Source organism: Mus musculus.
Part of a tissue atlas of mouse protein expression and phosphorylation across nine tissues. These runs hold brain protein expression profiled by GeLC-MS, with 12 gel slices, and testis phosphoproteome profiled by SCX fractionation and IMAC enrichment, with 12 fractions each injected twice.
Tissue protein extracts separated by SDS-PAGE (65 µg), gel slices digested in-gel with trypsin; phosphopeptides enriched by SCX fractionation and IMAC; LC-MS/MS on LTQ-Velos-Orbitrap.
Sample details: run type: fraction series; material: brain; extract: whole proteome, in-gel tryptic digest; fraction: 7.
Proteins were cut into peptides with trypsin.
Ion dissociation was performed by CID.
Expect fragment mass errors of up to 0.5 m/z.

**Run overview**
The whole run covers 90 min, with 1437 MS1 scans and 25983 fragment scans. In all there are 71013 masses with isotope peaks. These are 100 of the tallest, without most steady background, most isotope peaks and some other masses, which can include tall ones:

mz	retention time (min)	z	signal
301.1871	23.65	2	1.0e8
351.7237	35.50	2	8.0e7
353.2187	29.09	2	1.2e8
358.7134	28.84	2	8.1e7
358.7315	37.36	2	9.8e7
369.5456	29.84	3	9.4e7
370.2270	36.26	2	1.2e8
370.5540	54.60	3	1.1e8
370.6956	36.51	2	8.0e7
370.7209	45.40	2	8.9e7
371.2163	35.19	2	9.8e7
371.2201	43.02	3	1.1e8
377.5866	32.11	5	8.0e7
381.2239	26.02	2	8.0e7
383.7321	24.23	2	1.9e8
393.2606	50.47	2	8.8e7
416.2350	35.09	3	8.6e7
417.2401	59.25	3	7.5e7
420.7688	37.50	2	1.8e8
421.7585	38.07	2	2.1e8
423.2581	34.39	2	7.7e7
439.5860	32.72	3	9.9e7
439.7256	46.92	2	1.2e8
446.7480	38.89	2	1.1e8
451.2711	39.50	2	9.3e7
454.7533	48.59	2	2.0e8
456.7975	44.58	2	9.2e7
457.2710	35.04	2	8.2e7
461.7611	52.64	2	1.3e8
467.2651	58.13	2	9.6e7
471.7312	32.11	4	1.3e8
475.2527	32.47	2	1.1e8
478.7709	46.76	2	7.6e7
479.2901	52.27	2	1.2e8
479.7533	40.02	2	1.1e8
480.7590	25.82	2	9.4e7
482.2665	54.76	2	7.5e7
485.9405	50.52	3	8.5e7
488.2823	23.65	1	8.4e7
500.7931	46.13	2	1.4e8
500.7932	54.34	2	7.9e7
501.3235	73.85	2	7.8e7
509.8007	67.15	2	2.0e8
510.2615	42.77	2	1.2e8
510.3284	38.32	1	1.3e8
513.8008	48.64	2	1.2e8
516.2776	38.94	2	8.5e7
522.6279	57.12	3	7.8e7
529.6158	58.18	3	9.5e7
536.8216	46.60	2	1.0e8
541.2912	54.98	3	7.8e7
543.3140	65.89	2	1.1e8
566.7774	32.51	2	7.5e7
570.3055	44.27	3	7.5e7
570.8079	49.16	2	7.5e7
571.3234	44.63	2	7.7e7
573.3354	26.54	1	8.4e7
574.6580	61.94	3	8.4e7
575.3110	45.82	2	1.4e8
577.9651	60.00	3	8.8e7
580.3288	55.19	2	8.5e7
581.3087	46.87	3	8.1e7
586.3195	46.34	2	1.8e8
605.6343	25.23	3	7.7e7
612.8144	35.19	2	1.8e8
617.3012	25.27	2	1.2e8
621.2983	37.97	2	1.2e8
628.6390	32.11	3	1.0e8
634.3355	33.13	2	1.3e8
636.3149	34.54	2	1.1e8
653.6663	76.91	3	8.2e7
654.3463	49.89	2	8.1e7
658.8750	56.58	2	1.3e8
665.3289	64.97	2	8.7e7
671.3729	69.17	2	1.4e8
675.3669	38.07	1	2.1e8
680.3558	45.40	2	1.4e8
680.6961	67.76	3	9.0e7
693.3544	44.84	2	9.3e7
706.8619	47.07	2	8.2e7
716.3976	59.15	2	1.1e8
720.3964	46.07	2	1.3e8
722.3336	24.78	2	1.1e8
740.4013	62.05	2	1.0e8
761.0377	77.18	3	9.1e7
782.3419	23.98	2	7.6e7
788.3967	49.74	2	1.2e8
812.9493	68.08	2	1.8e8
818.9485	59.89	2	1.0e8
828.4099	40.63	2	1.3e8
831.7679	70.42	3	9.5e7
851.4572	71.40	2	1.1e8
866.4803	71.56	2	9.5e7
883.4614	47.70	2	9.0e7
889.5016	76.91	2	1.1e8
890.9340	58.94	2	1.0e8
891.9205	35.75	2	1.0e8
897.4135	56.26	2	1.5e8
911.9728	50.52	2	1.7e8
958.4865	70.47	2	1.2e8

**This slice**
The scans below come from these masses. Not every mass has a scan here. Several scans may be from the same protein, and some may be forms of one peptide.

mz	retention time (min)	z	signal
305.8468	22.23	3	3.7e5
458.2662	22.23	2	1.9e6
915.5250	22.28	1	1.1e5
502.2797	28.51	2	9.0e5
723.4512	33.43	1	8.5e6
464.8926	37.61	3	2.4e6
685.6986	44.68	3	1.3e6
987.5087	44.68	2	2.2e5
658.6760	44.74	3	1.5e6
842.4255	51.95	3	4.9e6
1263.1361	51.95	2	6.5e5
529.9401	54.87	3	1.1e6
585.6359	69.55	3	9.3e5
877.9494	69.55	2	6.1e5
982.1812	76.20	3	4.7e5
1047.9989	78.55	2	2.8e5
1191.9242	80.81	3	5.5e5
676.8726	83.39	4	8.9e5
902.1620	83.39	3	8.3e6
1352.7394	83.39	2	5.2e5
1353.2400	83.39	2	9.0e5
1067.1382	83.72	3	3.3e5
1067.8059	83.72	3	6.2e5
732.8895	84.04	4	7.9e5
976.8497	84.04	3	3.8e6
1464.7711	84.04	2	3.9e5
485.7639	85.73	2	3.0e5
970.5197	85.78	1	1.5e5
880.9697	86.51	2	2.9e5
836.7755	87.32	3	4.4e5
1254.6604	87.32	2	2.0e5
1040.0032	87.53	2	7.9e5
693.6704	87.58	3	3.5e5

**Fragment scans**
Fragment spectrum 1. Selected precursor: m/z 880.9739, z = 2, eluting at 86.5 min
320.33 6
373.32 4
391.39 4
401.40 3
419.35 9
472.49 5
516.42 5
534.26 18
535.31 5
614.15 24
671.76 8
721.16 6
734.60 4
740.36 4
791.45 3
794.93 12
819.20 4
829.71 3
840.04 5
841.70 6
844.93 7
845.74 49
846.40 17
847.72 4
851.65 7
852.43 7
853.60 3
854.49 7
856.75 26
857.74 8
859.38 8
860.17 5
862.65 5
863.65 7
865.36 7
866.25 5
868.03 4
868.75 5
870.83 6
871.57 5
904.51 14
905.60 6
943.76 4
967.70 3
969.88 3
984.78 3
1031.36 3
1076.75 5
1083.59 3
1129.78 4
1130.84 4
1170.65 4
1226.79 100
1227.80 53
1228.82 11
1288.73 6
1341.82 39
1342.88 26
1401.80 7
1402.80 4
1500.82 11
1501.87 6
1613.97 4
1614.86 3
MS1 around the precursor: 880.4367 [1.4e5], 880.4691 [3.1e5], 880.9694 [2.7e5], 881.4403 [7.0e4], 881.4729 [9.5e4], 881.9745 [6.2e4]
Peaks accounted for: y4 = 472.49; y8 = 856.75; y10 = 1129.78; y11 = 1226.79; y11^2 = 614.15; y12 = 1341.82; y13^2 = 721.16; y14^2 = 794.93; b3 = 320.33; b4 = 419.35; b5 = 534.26; b7 = 791.45; b8 = 904.51; b12 = 1288.73; b13 = 1401.80; b14 = 1500.82; b15 = 1613.97; b4-18 = 401.40; b5-18 = 516.42; a4 = 391.39; precursor-18^2 = 871.57; b5 13C = 535.31; y8 13C = 857.74; b8 13C = 905.60; y11 13C = 1227.80; y12 13C = 1342.88; b13 13C = 1402.80; b14 13C = 1501.87; b15 13C = 1614.86
Best match: GDFVDPC(cam)LGDLVLVLK via the M+1 peak
Probability: 0.99
From: Fatty-acid amide hydrolase 1 (Faah, O08914)

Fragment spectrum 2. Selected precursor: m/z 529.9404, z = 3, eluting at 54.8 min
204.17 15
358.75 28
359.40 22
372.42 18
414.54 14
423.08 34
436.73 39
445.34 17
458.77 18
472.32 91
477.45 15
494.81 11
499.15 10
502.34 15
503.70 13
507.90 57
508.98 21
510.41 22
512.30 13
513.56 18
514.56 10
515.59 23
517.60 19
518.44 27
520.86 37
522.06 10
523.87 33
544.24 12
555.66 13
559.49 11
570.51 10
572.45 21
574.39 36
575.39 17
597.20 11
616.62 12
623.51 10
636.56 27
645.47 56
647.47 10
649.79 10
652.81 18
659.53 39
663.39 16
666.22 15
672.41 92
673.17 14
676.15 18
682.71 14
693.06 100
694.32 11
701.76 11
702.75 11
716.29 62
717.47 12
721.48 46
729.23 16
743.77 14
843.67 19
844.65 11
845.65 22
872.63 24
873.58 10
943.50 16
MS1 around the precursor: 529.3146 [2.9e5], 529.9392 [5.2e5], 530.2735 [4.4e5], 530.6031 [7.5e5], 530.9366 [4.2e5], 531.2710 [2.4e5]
Peaks accounted for: y2 = 204.17; y4 = 445.34; y5 = 574.39; y6 = 645.47; y7 = 716.29; y7^2 = 358.75; y8 = 845.65; y8^2 = 423.08; y9^2 = 458.77; y14^2 = 729.23; b5 = 544.24; b7^2 = 372.42; b8 = 872.63; b8^2 = 436.73; b9 = 943.50; b9^2 = 472.32; b10^2 = 507.90; b11^2 = 572.45; b12^2 = 636.56; b13^2 = 693.06; b14^2 = 721.48; b6 or y13^2 = 672.41; y5 13C = 575.39; y7 13C = 717.47; b8 13C = 873.58
Best match: MLIDAQAEAAEQLGK
Probability: 0.99
From: Rap1 GTPase-GDP dissociation stimulator 1 (Rap1gds1, E9Q912)

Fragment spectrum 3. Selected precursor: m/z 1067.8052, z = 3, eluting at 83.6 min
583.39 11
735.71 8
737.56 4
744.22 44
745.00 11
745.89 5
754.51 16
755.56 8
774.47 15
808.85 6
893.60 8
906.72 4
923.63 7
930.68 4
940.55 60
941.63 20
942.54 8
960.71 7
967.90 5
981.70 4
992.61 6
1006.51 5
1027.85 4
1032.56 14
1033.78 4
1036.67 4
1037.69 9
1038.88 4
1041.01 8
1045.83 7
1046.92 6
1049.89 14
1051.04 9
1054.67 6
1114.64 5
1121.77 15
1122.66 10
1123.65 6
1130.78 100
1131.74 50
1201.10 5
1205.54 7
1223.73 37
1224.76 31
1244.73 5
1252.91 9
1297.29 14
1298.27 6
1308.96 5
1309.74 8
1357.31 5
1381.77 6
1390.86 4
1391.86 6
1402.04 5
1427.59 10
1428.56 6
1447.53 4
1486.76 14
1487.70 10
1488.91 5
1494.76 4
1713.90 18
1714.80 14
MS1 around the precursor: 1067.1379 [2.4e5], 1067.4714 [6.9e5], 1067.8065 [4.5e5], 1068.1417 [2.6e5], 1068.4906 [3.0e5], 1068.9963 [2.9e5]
Peaks accounted for: y4 = 583.39; y7 = 930.68; y11 = 1390.86; y12^2 = 744.22; y18^2 = 1130.78; y19^2 = 1223.73; y22^2 = 1427.59; b6 = 754.51; b7 = 940.55; b8 = 1037.69; b13 = 1713.90; b20^2 = 1252.91; b21^2 = 1309.74; b11-17 = 1381.77; b6 13C = 755.56; b7 13C = 941.63; b8 13C = 1038.88; b13 13C = 1714.80
Best match: FQAPYFWPSNC(cam)WEPEN(deam)TDYAIYLC(cam)K via the M+1 peak
Probability: 0.60
Also possible: FQAPYFWPSN(deam)C(cam)WEPENTDYAIYLC(cam)K via the M+1 peak, 0.20; FQAPYFWPSNC(cam)WEPENTDYAIYLC(cam)K via the M+2 peak, 0.05
Deamidation and a 13C precursor both add about 1 Da.
From: Regulator of G-protein signaling 6 (Rgs6, Q9Z2H2)

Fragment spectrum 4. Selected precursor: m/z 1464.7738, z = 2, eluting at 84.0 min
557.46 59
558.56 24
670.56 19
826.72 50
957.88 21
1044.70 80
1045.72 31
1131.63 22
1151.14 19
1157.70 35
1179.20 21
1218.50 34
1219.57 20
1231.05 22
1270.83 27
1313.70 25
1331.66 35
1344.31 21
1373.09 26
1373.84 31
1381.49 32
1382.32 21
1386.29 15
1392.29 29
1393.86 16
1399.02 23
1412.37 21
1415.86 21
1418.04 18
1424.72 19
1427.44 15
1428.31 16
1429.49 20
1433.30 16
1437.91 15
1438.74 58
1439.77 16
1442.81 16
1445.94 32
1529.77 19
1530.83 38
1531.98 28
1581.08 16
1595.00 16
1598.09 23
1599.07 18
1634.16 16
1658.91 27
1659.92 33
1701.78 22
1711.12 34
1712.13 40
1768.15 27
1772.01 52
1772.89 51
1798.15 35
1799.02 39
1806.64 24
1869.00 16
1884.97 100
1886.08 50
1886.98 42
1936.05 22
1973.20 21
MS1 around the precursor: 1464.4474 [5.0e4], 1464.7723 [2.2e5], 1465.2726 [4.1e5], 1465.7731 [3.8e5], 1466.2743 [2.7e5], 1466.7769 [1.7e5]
Peaks accounted for: y5 = 557.46; y6 = 670.56; y8 = 826.72; y10 = 1044.70; y11 = 1157.70; y12 = 1270.83; y13 = 1399.02; y15 = 1598.09; y16 = 1711.12; y17 = 1798.15; y22^2 = 1231.05; y24^2 = 1344.31; y25^2 = 1373.09; y26^2 = 1429.49; b10 = 1131.63; b11 = 1218.50; b12 = 1331.66; b14 = 1530.83; b15 = 1658.91; b16 = 1772.01; b17 = 1884.97; y15-17 = 1581.08; b12-18 = 1313.70; b13-17 = 1442.81; y5 13C = 558.56; y10 13C = 1045.72; b11 13C = 1219.57; b14 13C = 1531.98; y15 13C = 1599.07; b15 13C = 1659.92; y16 13C = 1712.13; b16 13C = 1772.89; y17 13C = 1799.02; b17 13C = 1886.08
Best match: ALGNIC(cam)YDSHSLQAQLISMGVIPTLVK
Probability: 0.99
From: a variant or close relative of Rap1 GTPase-GDP dissociation stimulator 1 (Rap1gds1, E9Q912)

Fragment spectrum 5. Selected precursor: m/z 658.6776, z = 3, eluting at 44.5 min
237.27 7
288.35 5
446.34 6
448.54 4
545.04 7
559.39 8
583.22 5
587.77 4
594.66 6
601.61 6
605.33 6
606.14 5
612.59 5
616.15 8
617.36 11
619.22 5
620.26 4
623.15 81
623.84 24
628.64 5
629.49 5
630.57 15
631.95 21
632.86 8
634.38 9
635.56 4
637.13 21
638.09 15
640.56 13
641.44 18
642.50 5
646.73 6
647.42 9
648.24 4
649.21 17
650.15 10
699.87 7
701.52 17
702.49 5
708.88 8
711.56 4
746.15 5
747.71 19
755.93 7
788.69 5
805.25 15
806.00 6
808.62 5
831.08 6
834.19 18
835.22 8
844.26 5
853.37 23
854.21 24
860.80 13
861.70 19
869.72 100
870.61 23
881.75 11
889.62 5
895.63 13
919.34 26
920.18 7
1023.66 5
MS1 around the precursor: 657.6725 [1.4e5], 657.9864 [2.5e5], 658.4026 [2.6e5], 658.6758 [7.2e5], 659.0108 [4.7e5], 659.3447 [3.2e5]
Peaks accounted for: y2 = 288.35; y4 = 446.34; y5 = 559.39; y6 = 630.57; y7 = 701.52; y8 = 895.63; y9 = 1023.66; y14^2 = 747.71; y15^2 = 805.25; y16^2 = 869.72; y17^2 = 919.34; b2 = 237.27; b15^2 = 808.62; b16^2 = 844.26; b6-18 = 634.38; b6-18 13C = 635.56; y7 13C = 702.49
Best match: HVEDGNVTVQH(cam)AALSALR
Probability: 0.90
From: Rap1 GTPase-GDP dissociation stimulator 1 (Rap1gds1, E9Q912)

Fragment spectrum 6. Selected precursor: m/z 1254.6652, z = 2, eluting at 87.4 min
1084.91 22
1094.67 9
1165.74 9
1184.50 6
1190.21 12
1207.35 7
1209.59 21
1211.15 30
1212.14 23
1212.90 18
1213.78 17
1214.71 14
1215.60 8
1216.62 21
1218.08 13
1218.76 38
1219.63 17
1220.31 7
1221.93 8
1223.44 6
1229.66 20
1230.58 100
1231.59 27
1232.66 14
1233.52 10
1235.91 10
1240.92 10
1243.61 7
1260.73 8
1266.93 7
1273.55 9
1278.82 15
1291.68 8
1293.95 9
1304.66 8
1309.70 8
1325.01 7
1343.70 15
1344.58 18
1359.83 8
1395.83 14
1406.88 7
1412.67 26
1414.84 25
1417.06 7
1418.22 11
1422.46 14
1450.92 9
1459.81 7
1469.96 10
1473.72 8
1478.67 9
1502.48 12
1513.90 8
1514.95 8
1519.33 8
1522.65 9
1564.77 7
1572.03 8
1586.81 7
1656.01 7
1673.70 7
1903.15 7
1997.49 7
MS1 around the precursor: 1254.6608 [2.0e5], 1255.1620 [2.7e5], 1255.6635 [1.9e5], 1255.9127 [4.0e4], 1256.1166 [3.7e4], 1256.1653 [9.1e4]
Peaks accounted for: y9 = 1230.58; y10 = 1343.70; y11 = 1414.84; y12 = 1513.90; y13 = 1673.70; y18^2 = 1084.91; b11 = 1094.67; b12 = 1165.74; b13 = 1278.82; y13-18 = 1656.01; b13-18 = 1260.73; y9 13C = 1231.59; y12 13C = 1514.95
Best match: GIGLPVAVQC(cam)VALPWQEELC(cam)LR
Probability: 0.90
From: Fatty-acid amide hydrolase 1 (Faah, O08914)

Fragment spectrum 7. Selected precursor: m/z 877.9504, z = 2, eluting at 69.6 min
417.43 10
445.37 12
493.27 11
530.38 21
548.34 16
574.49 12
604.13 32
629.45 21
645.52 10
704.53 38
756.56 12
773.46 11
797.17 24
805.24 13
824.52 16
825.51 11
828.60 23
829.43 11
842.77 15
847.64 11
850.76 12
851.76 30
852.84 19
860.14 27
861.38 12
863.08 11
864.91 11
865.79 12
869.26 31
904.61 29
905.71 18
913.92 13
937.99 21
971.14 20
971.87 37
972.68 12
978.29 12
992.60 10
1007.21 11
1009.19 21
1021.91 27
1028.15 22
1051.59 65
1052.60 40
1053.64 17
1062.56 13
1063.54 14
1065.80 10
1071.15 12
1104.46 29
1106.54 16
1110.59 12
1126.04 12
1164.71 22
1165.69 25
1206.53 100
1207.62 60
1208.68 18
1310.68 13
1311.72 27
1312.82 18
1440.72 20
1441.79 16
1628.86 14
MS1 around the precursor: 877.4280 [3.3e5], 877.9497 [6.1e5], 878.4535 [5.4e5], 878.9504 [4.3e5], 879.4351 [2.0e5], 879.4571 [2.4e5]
Peaks accounted for: y4 = 445.37; y5 = 574.49; y6 = 645.52; y7 = 773.46; y8 = 904.61; y9 = 1051.59; y10 = 1164.71; y11 = 1311.72; y12 = 1440.72; b5 = 704.53; b6 = 851.76; b8 = 1110.59; b10 = 1310.68; y7-17 = 756.56; precursor-18^2 = 869.26; b6 13C = 852.84; y8 13C = 905.71; y9 13C = 1052.60; y11 13C = 1312.82; y12 13C = 1441.79
Best match: KWEFIFMQAEAQVK
Probability: 0.99
From: Regulator of G-protein signaling 6 (Rgs6, Q9Z2H2)

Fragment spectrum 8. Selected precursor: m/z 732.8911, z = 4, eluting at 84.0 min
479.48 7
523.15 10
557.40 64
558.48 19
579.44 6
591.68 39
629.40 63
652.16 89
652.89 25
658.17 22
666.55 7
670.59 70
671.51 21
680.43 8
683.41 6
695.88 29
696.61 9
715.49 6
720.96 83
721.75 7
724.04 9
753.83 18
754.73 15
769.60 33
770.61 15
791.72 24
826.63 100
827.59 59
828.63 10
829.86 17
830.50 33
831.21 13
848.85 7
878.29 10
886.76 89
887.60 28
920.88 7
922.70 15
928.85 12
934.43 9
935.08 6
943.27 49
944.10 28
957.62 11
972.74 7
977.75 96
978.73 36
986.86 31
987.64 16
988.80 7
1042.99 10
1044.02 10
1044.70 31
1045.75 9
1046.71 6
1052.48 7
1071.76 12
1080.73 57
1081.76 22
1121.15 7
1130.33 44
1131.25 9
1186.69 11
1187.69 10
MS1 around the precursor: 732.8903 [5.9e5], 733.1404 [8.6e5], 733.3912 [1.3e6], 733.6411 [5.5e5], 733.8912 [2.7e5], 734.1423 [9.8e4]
The same neutral mass as scan 4, at another charge and at about the same time. Recurring here: that scan's y5, y6, y8 and y10.
Peaks accounted for: y5 = 557.40; y6 = 670.59; y7 = 769.60; y8 = 826.63; y9 = 957.62; y9^2 = 479.48; y10 = 1044.70; y11^2 = 579.44; b6 = 629.40; b12^2 = 666.55; b15^2 = 829.86; b16^2 = 886.76; b17^2 = 943.27; b18^2 = 986.86; b20^2 = 1080.73; b21^2 = 1130.33; b22^2 = 1186.69; b18-18^2 = 977.75; b20-18^2 = 1071.76; b21-18^2 = 1121.15; y5 13C = 558.48; y6 13C = 671.51; y7 13C = 770.61; y8 13C = 827.59; y10 13C = 1045.75
Best match: ALGNIC(cam)YDSHSLQAQLISMGVIPTLVK
Probability: 0.90
From: a variant or close relative of Rap1 GTPase-GDP dissociation stimulator 1 (Rap1gds1, E9Q912)

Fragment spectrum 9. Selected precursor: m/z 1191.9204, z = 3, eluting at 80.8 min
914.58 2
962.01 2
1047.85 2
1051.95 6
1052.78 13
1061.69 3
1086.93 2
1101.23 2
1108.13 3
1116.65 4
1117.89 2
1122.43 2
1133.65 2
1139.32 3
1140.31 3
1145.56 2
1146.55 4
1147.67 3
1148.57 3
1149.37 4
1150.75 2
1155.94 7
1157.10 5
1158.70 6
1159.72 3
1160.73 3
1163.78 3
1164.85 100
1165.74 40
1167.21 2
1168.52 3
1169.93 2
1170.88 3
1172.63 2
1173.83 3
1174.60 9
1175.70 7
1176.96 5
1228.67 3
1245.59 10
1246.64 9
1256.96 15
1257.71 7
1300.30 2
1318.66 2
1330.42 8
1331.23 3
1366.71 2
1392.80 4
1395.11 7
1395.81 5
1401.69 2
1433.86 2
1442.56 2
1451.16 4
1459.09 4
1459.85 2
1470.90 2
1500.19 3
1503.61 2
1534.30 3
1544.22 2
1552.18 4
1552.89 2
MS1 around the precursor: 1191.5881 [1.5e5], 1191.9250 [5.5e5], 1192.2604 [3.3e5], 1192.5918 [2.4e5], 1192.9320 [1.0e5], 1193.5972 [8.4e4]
Peaks accounted for: y10 = 1168.52; y12 = 1392.80; y19^2 = 1052.78; y22^2 = 1164.85; y24^2 = 1256.96; y25^2 = 1330.42; b8 = 1061.69; b9 = 1174.60; b10 = 1245.59; b13 = 1470.90; b9 13C = 1175.70; b10 13C = 1246.64
Best match: VEEIWQEFLAPGAPSAIN(deam)LDSHSYEITSQNVK
Probability: 0.55
Also possible: VEEIWQEFLAPGAPSAINLDSHSYEITSQN(deam)VK, 0.15; VEEIWQEFLAPGAPSAINLDSHSYEITSQ(deam)NVK, 0.05; none of these, 0.25
The site of the modification is ambiguous.
From: Regulator of G-protein signaling 6 (Rgs6, Q9Z2H2), if the peptide is right

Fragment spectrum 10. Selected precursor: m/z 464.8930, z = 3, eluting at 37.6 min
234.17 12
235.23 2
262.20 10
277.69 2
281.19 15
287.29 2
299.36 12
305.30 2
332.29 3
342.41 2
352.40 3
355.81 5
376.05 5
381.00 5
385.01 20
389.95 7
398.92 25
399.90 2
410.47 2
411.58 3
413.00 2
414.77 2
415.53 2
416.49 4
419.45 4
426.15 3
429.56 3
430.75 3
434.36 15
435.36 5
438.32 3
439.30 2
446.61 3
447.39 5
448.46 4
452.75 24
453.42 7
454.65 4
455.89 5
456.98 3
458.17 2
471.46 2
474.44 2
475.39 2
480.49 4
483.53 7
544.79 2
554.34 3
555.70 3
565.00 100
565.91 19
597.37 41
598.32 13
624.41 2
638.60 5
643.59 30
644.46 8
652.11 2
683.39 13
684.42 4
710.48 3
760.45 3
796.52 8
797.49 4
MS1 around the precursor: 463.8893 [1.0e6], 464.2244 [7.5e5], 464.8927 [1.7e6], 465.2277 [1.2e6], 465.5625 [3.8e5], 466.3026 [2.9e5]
Peaks accounted for: y4 = 434.36; y5 = 597.37; y5^2 = 299.36; y6 = 760.45; b6 = 796.52; b6^2 = 398.92; y4 13C = 435.36; y5 13C = 598.32; b6 13C = 797.49
Best match: EFLDQYYSSIK
Probability: 0.80
Also possible: none of these, 0.20
From: Nitric oxide synthase 1 (Nos1, Q9Z0J4), if the peptide is right

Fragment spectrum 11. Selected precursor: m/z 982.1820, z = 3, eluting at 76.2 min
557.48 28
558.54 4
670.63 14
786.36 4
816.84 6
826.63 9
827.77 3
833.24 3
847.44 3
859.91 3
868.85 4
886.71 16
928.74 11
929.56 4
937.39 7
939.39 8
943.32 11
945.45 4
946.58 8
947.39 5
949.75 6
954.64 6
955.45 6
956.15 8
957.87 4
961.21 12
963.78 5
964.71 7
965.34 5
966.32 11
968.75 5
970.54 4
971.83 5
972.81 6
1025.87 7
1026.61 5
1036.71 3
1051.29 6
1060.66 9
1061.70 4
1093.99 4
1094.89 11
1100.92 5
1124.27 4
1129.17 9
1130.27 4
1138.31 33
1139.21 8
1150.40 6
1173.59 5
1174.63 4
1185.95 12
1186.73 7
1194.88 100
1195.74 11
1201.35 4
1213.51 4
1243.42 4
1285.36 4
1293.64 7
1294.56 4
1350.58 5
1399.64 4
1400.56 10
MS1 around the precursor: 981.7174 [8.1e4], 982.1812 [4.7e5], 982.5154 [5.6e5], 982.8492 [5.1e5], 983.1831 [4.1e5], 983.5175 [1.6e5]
Relative to scan 8, this peptide measures about 15.99 Da heavier. Shared peaks include that scan's b16^2, b17^2, y5, y6 and y8. Shifted by that mass, divided by the ion's charge: scan 8's b21^2 to 1138.31, b22^2 to 1194.88, y10 to 1060.66.
Peaks accounted for: y5 = 557.48; y6 = 670.63; y8 = 826.63; y10 = 1060.66; b16^2 = 886.71; b17^2 = 943.32; b21^2 = 1138.31; b22^2 = 1194.88; b23^2 = 1243.42; b21-18^2 = 1129.17; b22-18^2 = 1185.95; y5 13C = 558.54; y8 13C = 827.77; y10 13C = 1061.70
Best match: ALGNIC(cam)YDSHSLQAQLISM(ox)GVIPTLVK
Probability: 0.90
From: a variant or close relative of Rap1 GTPase-GDP dissociation stimulator 1 (Rap1gds1, E9Q912)

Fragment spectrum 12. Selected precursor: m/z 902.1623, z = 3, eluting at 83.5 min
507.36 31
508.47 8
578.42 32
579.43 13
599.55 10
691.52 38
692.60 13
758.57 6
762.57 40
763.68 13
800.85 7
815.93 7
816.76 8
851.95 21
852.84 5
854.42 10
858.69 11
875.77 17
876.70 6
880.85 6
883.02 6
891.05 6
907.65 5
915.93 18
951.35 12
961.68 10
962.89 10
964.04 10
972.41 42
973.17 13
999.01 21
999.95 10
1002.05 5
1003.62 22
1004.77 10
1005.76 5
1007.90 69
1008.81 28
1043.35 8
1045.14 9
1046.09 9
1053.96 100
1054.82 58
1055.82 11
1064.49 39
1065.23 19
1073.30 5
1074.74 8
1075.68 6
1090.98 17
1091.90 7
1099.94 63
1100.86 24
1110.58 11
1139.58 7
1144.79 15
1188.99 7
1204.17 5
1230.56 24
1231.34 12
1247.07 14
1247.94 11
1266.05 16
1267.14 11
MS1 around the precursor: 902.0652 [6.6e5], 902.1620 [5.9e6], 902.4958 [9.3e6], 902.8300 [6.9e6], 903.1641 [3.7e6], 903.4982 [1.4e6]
Peaks accounted for: y4 = 507.36; y5 = 578.42; y6 = 691.52; y7 = 762.57; y10 = 1003.62; y11 = 1074.74; y18^2 = 961.68; y20^2 = 1053.96; y23^2 = 1247.07; b5 = 599.55; b14^2 = 815.93; b17^2 = 915.93; b18^2 = 972.41; b19^2 = 1007.90; b20^2 = 1064.49; b21^2 = 1099.94; b23^2 = 1230.56; b24^2 = 1266.05; y4 13C = 508.47; y5 13C = 579.43; y6 13C = 692.60; y7 13C = 763.68; y10 13C = 1004.77; y11 13C = 1075.68
Best match: VLSWIPSNNHQLQLAGALAIANFAR
Probability: 0.99
From: Rap1 GTPase-GDP dissociation stimulator 1 (Rap1gds1, E9Q912)

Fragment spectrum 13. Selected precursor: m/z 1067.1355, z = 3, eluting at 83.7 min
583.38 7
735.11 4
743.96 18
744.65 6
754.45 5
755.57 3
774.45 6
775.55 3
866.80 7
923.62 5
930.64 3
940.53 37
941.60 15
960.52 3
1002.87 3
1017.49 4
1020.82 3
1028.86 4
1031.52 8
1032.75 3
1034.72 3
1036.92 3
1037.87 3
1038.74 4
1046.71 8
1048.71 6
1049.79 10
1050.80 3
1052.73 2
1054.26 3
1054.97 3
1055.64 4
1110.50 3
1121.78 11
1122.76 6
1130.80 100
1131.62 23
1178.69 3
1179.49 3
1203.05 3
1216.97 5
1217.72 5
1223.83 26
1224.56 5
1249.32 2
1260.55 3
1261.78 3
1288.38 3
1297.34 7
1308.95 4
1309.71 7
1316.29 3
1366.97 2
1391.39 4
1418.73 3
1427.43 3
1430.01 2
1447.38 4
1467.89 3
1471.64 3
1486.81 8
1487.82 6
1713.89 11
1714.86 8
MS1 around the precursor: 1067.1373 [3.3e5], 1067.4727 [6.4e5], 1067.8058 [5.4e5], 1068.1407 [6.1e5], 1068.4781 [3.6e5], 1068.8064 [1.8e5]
Peaks accounted for: y4 = 583.38; y7 = 930.64; y10 = 1260.55; y12 = 1486.81; y12^2 = 743.96; y16^2 = 1038.74; y18^2 = 1130.80; y19^2 = 1223.83; y20^2 = 1297.34; y22^2 = 1427.43; b6 = 754.45; b7 = 940.53; b13 = 1713.89; b23^2 = 1447.38; y18-18^2 = 1121.78; b6 13C = 755.57; b7 13C = 941.60; y12 13C = 1487.82; b13 13C = 1714.86
Best match: FQAPYFWPSNC(cam)WEPENTDYAIYLC(cam)K
Probability: 0.90
From: Regulator of G-protein signaling 6 (Rgs6, Q9Z2H2)

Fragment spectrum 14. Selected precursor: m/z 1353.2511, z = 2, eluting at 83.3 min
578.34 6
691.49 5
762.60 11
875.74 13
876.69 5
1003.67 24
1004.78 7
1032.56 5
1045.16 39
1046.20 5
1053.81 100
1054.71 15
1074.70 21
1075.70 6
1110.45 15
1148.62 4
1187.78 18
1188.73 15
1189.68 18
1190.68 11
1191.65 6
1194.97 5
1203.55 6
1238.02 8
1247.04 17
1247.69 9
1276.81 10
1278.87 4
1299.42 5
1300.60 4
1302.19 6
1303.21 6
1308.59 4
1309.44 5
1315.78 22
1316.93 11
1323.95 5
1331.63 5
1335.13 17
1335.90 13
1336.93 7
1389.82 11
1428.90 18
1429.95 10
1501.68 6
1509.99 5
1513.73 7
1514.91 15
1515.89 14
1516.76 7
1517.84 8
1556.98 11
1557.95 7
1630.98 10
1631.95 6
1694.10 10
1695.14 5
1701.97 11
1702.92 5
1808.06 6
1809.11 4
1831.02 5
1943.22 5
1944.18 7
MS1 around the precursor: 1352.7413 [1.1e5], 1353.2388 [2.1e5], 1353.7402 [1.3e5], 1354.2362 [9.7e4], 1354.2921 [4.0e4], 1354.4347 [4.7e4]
Peaks accounted for: y5 = 578.34; y6 = 691.49; y7 = 762.60; y8 = 875.74; y10 = 1003.67; y11 = 1074.70; y12 = 1187.78; y13 = 1315.78; y14 = 1428.90; y15 = 1556.98; y16 = 1694.10; y17 = 1808.06; y20^2 = 1053.81; y21^2 = 1110.45; y23^2 = 1247.04; b10 = 1148.62; b11 = 1276.81; b12 = 1389.82; b13 = 1517.84; b14 = 1630.98; b15 = 1701.97; b18 = 1943.22; y8 13C = 876.69; y10 13C = 1004.78; y11 13C = 1075.70; y12 13C = 1188.73; y13 13C = 1316.93; y14 13C = 1429.95; y15 13C = 1557.95; b14 13C = 1631.95; y16 13C = 1695.14; b15 13C = 1702.92; y17 13C = 1809.11; b18 13C = 1944.18
Best match: VLSWIPSNNHQLQLAGALAIANFAR via the M+1 peak
Probability: 0.98
From: Rap1 GTPase-GDP dissociation stimulator 1 (Rap1gds1, E9Q912)

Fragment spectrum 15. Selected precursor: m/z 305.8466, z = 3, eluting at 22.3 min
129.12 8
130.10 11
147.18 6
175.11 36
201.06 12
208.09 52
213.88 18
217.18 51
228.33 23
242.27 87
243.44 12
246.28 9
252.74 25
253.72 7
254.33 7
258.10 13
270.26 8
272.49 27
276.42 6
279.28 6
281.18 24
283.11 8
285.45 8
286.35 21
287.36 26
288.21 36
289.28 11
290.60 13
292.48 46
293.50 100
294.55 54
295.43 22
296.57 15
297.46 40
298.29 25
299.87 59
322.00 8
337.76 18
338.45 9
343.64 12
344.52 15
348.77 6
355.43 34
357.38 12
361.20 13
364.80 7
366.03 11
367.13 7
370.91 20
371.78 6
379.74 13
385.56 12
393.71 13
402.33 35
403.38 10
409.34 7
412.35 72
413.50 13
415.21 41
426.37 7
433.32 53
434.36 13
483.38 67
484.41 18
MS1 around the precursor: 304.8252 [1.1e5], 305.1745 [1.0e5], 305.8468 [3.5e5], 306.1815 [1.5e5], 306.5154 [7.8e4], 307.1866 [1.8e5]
Peaks accounted for: y1 = 175.11; y3 = 433.32; y4^2 = 252.74; y5^2 = 281.18; y6^2 = 337.76; b3 = 355.43; b4 = 412.35; b5 = 483.38; b2 or b5^2 = 242.27; precursor-18^3 = 299.87; b4 13C = 413.50; y3 13C = 434.36; b5 13C = 484.41
Best match: KLLGAEER
Probability: 0.95
From: Septin-4 (Septin4, P28661)

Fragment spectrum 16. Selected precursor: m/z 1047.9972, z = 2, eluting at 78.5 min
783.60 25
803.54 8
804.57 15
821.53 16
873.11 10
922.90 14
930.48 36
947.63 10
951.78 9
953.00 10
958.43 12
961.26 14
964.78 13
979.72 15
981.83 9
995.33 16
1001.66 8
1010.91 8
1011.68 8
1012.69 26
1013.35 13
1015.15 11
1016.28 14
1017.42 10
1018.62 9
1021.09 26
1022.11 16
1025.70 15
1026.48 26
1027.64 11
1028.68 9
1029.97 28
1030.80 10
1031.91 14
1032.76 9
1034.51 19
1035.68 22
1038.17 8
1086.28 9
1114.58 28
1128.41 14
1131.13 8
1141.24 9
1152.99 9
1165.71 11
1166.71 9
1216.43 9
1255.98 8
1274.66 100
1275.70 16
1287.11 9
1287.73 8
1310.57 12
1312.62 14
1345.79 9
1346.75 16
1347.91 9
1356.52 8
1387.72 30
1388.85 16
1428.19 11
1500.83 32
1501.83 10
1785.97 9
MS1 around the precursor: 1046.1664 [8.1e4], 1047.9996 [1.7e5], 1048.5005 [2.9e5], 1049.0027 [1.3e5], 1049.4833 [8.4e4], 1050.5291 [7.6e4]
Peaks accounted for: y7 = 783.60; y8 = 930.48; y10 = 1114.58; y11 = 1274.66; y12 = 1387.72; y13 = 1500.83; b7 = 821.53; b10 = 1165.71; b11 = 1312.62; b16 = 1785.97; b7-18 = 803.54; b9-18 = 1034.51; b10 13C = 1166.71; y11 13C = 1275.70; y12 13C = 1388.85; y13 13C = 1501.83
Best match: YNSMVLIC(cam)ALM(ox)GSESLYK
Probability: 0.90
From: Rap1 GTPase-GDP dissociation stimulator 1 (Rap1gds1, E9Q912)

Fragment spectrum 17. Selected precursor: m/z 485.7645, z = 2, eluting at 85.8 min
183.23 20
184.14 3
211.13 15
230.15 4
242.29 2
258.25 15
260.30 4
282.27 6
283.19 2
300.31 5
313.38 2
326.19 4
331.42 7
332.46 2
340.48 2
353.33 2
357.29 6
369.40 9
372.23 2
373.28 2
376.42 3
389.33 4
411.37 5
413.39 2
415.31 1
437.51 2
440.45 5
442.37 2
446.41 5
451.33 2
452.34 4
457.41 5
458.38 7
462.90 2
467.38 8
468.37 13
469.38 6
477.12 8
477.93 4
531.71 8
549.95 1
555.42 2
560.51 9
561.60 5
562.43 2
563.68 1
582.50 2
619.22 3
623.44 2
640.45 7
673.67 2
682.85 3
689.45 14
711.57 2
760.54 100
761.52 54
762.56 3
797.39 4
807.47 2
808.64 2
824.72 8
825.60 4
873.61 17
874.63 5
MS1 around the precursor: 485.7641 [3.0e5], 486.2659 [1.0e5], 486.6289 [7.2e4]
Peaks accounted for: y2 = 260.30; y3 = 331.42; y4 = 446.41; y5 = 560.51; y6 = 689.45; y7 = 760.54; y8 = 873.61; b2 = 211.13; b3 = 282.27; b4 = 411.37; b6 = 640.45; b7 = 711.57; b8 = 824.72; b6-17 = 623.44; a2 = 183.23; precursor-18^2 = 477.12; y7 13C = 761.52; b8 13C = 825.60; y8 13C = 874.63
Best match: PLAENDAIK
Probability: 0.99
From: Rap1 GTPase-GDP dissociation stimulator 1 (Rap1gds1, E9Q912)

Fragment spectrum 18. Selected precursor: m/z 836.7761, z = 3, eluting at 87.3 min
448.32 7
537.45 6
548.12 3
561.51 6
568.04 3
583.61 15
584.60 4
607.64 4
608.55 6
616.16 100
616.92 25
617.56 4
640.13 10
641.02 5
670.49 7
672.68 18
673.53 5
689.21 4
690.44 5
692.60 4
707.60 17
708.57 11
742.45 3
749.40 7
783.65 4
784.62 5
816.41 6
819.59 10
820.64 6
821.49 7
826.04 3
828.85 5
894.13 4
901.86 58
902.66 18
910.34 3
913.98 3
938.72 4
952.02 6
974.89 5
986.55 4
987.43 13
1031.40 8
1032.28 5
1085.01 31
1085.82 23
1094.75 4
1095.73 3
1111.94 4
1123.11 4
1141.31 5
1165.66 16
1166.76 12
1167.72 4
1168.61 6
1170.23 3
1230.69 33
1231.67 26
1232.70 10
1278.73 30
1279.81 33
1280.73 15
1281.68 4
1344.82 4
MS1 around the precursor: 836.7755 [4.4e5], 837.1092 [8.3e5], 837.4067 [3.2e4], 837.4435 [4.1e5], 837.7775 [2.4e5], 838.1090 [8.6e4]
The same neutral mass as scan 6, at another charge and at about the same time. Recurring here: that scan's b11, b12, b13, y9 and y18^2.
Peaks accounted for: y3 = 448.32; y4 = 561.51; y5 = 690.44; y6 = 819.59; y9 = 1230.69; y9^2 = 616.16; y10^2 = 672.68; y14^2 = 901.86; y16^2 = 986.55; y18^2 = 1085.01; y19^2 = 1141.31; b6 = 537.45; b7 = 608.55; b8 = 707.60; b11 = 1094.75; b12 = 1165.66; b12^2 = 583.61; b13 = 1278.73; b13^2 = 640.13; y6 13C = 820.64; b11 13C = 1095.73; b12 13C = 1166.76; y9 13C = 1231.67
Best match: GIGLPVAVQC(cam)VALPWQEELC(cam)LR
Probability: 0.99
From: Fatty-acid amide hydrolase 1 (Faah, O08914)

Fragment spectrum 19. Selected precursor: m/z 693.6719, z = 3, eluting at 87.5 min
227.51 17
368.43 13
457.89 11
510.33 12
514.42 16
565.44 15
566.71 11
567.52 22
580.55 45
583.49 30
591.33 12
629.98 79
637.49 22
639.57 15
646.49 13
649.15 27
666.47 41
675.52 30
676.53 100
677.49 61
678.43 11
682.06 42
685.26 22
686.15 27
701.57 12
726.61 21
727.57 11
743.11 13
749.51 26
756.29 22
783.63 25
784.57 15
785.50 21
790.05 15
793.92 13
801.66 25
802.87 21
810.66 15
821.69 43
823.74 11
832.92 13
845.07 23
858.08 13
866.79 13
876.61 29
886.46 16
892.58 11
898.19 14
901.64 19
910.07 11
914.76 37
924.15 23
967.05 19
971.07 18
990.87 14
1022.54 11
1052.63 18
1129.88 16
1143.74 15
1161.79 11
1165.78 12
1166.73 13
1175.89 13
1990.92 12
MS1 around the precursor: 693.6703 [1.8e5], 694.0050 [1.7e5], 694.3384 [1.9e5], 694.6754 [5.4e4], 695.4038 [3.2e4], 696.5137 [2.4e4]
Against scan 16, the neutral mass is about 15.99 Da lighter. Shared peaks include scan 16's b7, b10 and y7. Moved by the same mass: that scan's y8 to 914.76.
Peaks accounted for: y4 = 510.33; y5 = 639.57; y6 = 726.61; y7 = 783.63; y8 = 914.76; y8^2 = 457.89; y9^2 = 514.42; y11^2 = 629.98; y13^2 = 743.11; y15^2 = 858.08; y16^2 = 901.64; b7 = 821.69; b9 = 1052.63; b10 = 1165.78; b10^2 = 583.49; b11^2 = 649.15; b14^2 = 785.50; b17^2 = 967.05; b16-18^2 = 876.61; a5 = 567.52; y6 13C = 727.57; y7 13C = 784.57
Best match: YNSMVLIC(cam)ALMGSESLYK
Probability: 0.99
From: Rap1 GTPase-GDP dissociation stimulator 1 (Rap1gds1, E9Q912)

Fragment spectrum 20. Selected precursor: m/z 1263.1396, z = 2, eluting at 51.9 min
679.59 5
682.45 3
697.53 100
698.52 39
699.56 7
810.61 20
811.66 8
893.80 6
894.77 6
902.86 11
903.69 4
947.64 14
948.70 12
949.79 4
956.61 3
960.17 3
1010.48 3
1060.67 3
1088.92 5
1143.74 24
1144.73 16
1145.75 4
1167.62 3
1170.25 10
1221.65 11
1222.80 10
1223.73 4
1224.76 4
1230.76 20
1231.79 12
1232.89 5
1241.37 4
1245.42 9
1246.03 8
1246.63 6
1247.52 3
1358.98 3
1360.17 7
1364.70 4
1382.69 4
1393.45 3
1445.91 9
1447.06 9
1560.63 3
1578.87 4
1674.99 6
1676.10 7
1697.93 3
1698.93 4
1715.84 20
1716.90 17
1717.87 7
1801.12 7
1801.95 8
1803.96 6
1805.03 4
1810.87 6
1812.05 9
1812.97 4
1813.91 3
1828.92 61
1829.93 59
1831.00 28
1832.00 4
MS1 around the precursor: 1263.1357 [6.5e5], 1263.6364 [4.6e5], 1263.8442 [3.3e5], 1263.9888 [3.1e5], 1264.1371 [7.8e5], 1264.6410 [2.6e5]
Peaks accounted for: y6 = 697.53; y7 = 810.61; y8 = 947.64; y10 = 1143.74; y11 = 1230.76; y12 = 1358.98; y13 = 1445.91; y15 = 1674.99; y16 = 1803.96; y16^2 = 902.86; y17^2 = 960.17; y21^2 = 1170.25; b11 = 1167.62; b13 = 1382.69; b15 = 1578.87; b16 = 1715.84; b17 = 1828.92; b13-18 = 1364.70; b16-18 = 1697.93; b16-17 = 1698.93; b17-18 = 1810.87; b17-17 = 1812.05; y6 13C = 698.52; y7 13C = 811.66; y10 13C = 1144.73; y11 13C = 1231.79; y13 13C = 1447.06; y15 13C = 1676.10; b16 13C = 1716.90; y16 13C = 1805.03; b17-17 13C = 1812.97; b17 13C = 1829.93
Best match: SVYGVTDETQSQSPVHIPSQPIR
Probability: 0.99
From: Regulator of G-protein signaling 6 (Rgs6, Q9Z2H2)

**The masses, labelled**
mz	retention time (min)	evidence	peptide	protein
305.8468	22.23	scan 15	KLLGAEER	Septin4
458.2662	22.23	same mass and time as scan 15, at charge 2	KLLGAEER	Septin4
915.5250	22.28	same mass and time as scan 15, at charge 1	KLLGAEER	Septin4
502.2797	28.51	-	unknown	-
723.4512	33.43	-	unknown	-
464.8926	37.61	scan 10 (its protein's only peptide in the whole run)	EFLDQYYSSIK (uncertain)	Nos1, if the peptide is right (rests on one peptide)
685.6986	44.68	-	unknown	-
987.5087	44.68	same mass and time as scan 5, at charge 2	HVEDGNVTVQH(cam)AALSALR	Rap1gds1
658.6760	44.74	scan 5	HVEDGNVTVQH(cam)AALSALR	Rap1gds1
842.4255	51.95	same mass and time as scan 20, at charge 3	SVYGVTDETQSQSPVHIPSQPIR	Rgs6
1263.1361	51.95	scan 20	SVYGVTDETQSQSPVHIPSQPIR	Rgs6
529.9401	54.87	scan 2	MLIDAQAEAAEQLGK	Rap1gds1
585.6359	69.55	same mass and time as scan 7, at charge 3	KWEFIFMQAEAQVK	Rgs6
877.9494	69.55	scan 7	KWEFIFMQAEAQVK	Rgs6
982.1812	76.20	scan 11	ALGNIC(cam)YDSHSLQAQLISM(ox)GVIPTLVK	a variant or close relative of Rap1gds1
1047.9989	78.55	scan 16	YNSMVLIC(cam)ALM(ox)GSESLYK	Rap1gds1
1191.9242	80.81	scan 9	VEEIWQEFLAPGAPSAIN(deam)LDSHSYEITSQNVK (uncertain)	Rgs6, if the peptide is right
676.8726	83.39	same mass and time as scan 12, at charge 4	VLSWIPSNNHQLQLAGALAIANFAR	Rap1gds1
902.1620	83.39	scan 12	VLSWIPSNNHQLQLAGALAIANFAR	Rap1gds1
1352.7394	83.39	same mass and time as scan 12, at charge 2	VLSWIPSNNHQLQLAGALAIANFAR	Rap1gds1
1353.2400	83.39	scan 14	VLSWIPSNNHQLQLAGALAIANFAR via the M+1 peak	Rap1gds1
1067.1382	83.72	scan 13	FQAPYFWPSNC(cam)WEPENTDYAIYLC(cam)K	Rgs6
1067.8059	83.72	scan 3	FQAPYFWPSNC(cam)WEPEN(deam)TDYAIYLC(cam)K via the M+1 peak (uncertain)	Rgs6
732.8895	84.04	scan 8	ALGNIC(cam)YDSHSLQAQLISMGVIPTLVK	a variant or close relative of Rap1gds1
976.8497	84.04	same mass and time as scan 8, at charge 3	ALGNIC(cam)YDSHSLQAQLISMGVIPTLVK	a variant or close relative of Rap1gds1
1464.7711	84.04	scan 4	ALGNIC(cam)YDSHSLQAQLISMGVIPTLVK	a variant or close relative of Rap1gds1
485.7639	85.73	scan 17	PLAENDAIK	Rap1gds1
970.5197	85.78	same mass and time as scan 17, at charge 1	PLAENDAIK	Rap1gds1
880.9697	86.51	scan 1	GDFVDPC(cam)LGDLVLVLK via the M+1 peak	Faah
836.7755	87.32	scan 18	GIGLPVAVQC(cam)VALPWQEELC(cam)LR	Faah
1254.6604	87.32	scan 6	GIGLPVAVQC(cam)VALPWQEELC(cam)LR	Faah
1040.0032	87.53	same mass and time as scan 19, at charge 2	YNSMVLIC(cam)ALMGSESLYK	Rap1gds1
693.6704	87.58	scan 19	YNSMVLIC(cam)ALMGSESLYK	Rap1gds1

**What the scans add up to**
- Scans 1, 6 and 18: 2 peptides of Fatty-acid amide hydrolase 1 (Faah, O08914). These scans cover residues 394-409 and 542-563 of its 579 residues.
- Scans 2, 4, 5, 8, 11, 12, 14, 16, 17 and 19: 6 peptides of Rap1 GTPase-GDP dissociation stimulator 1 (Rap1gds1, E9Q912) or of its close relatives.
- Scans 3, 7, 13 and 20: 3 peptides of Regulator of G-protein signaling 6 (Rgs6, Q9Z2H2). These scans cover residues 113-137, 166-179 and 232-254 of its 472 residues. Scan 9 may belong here too.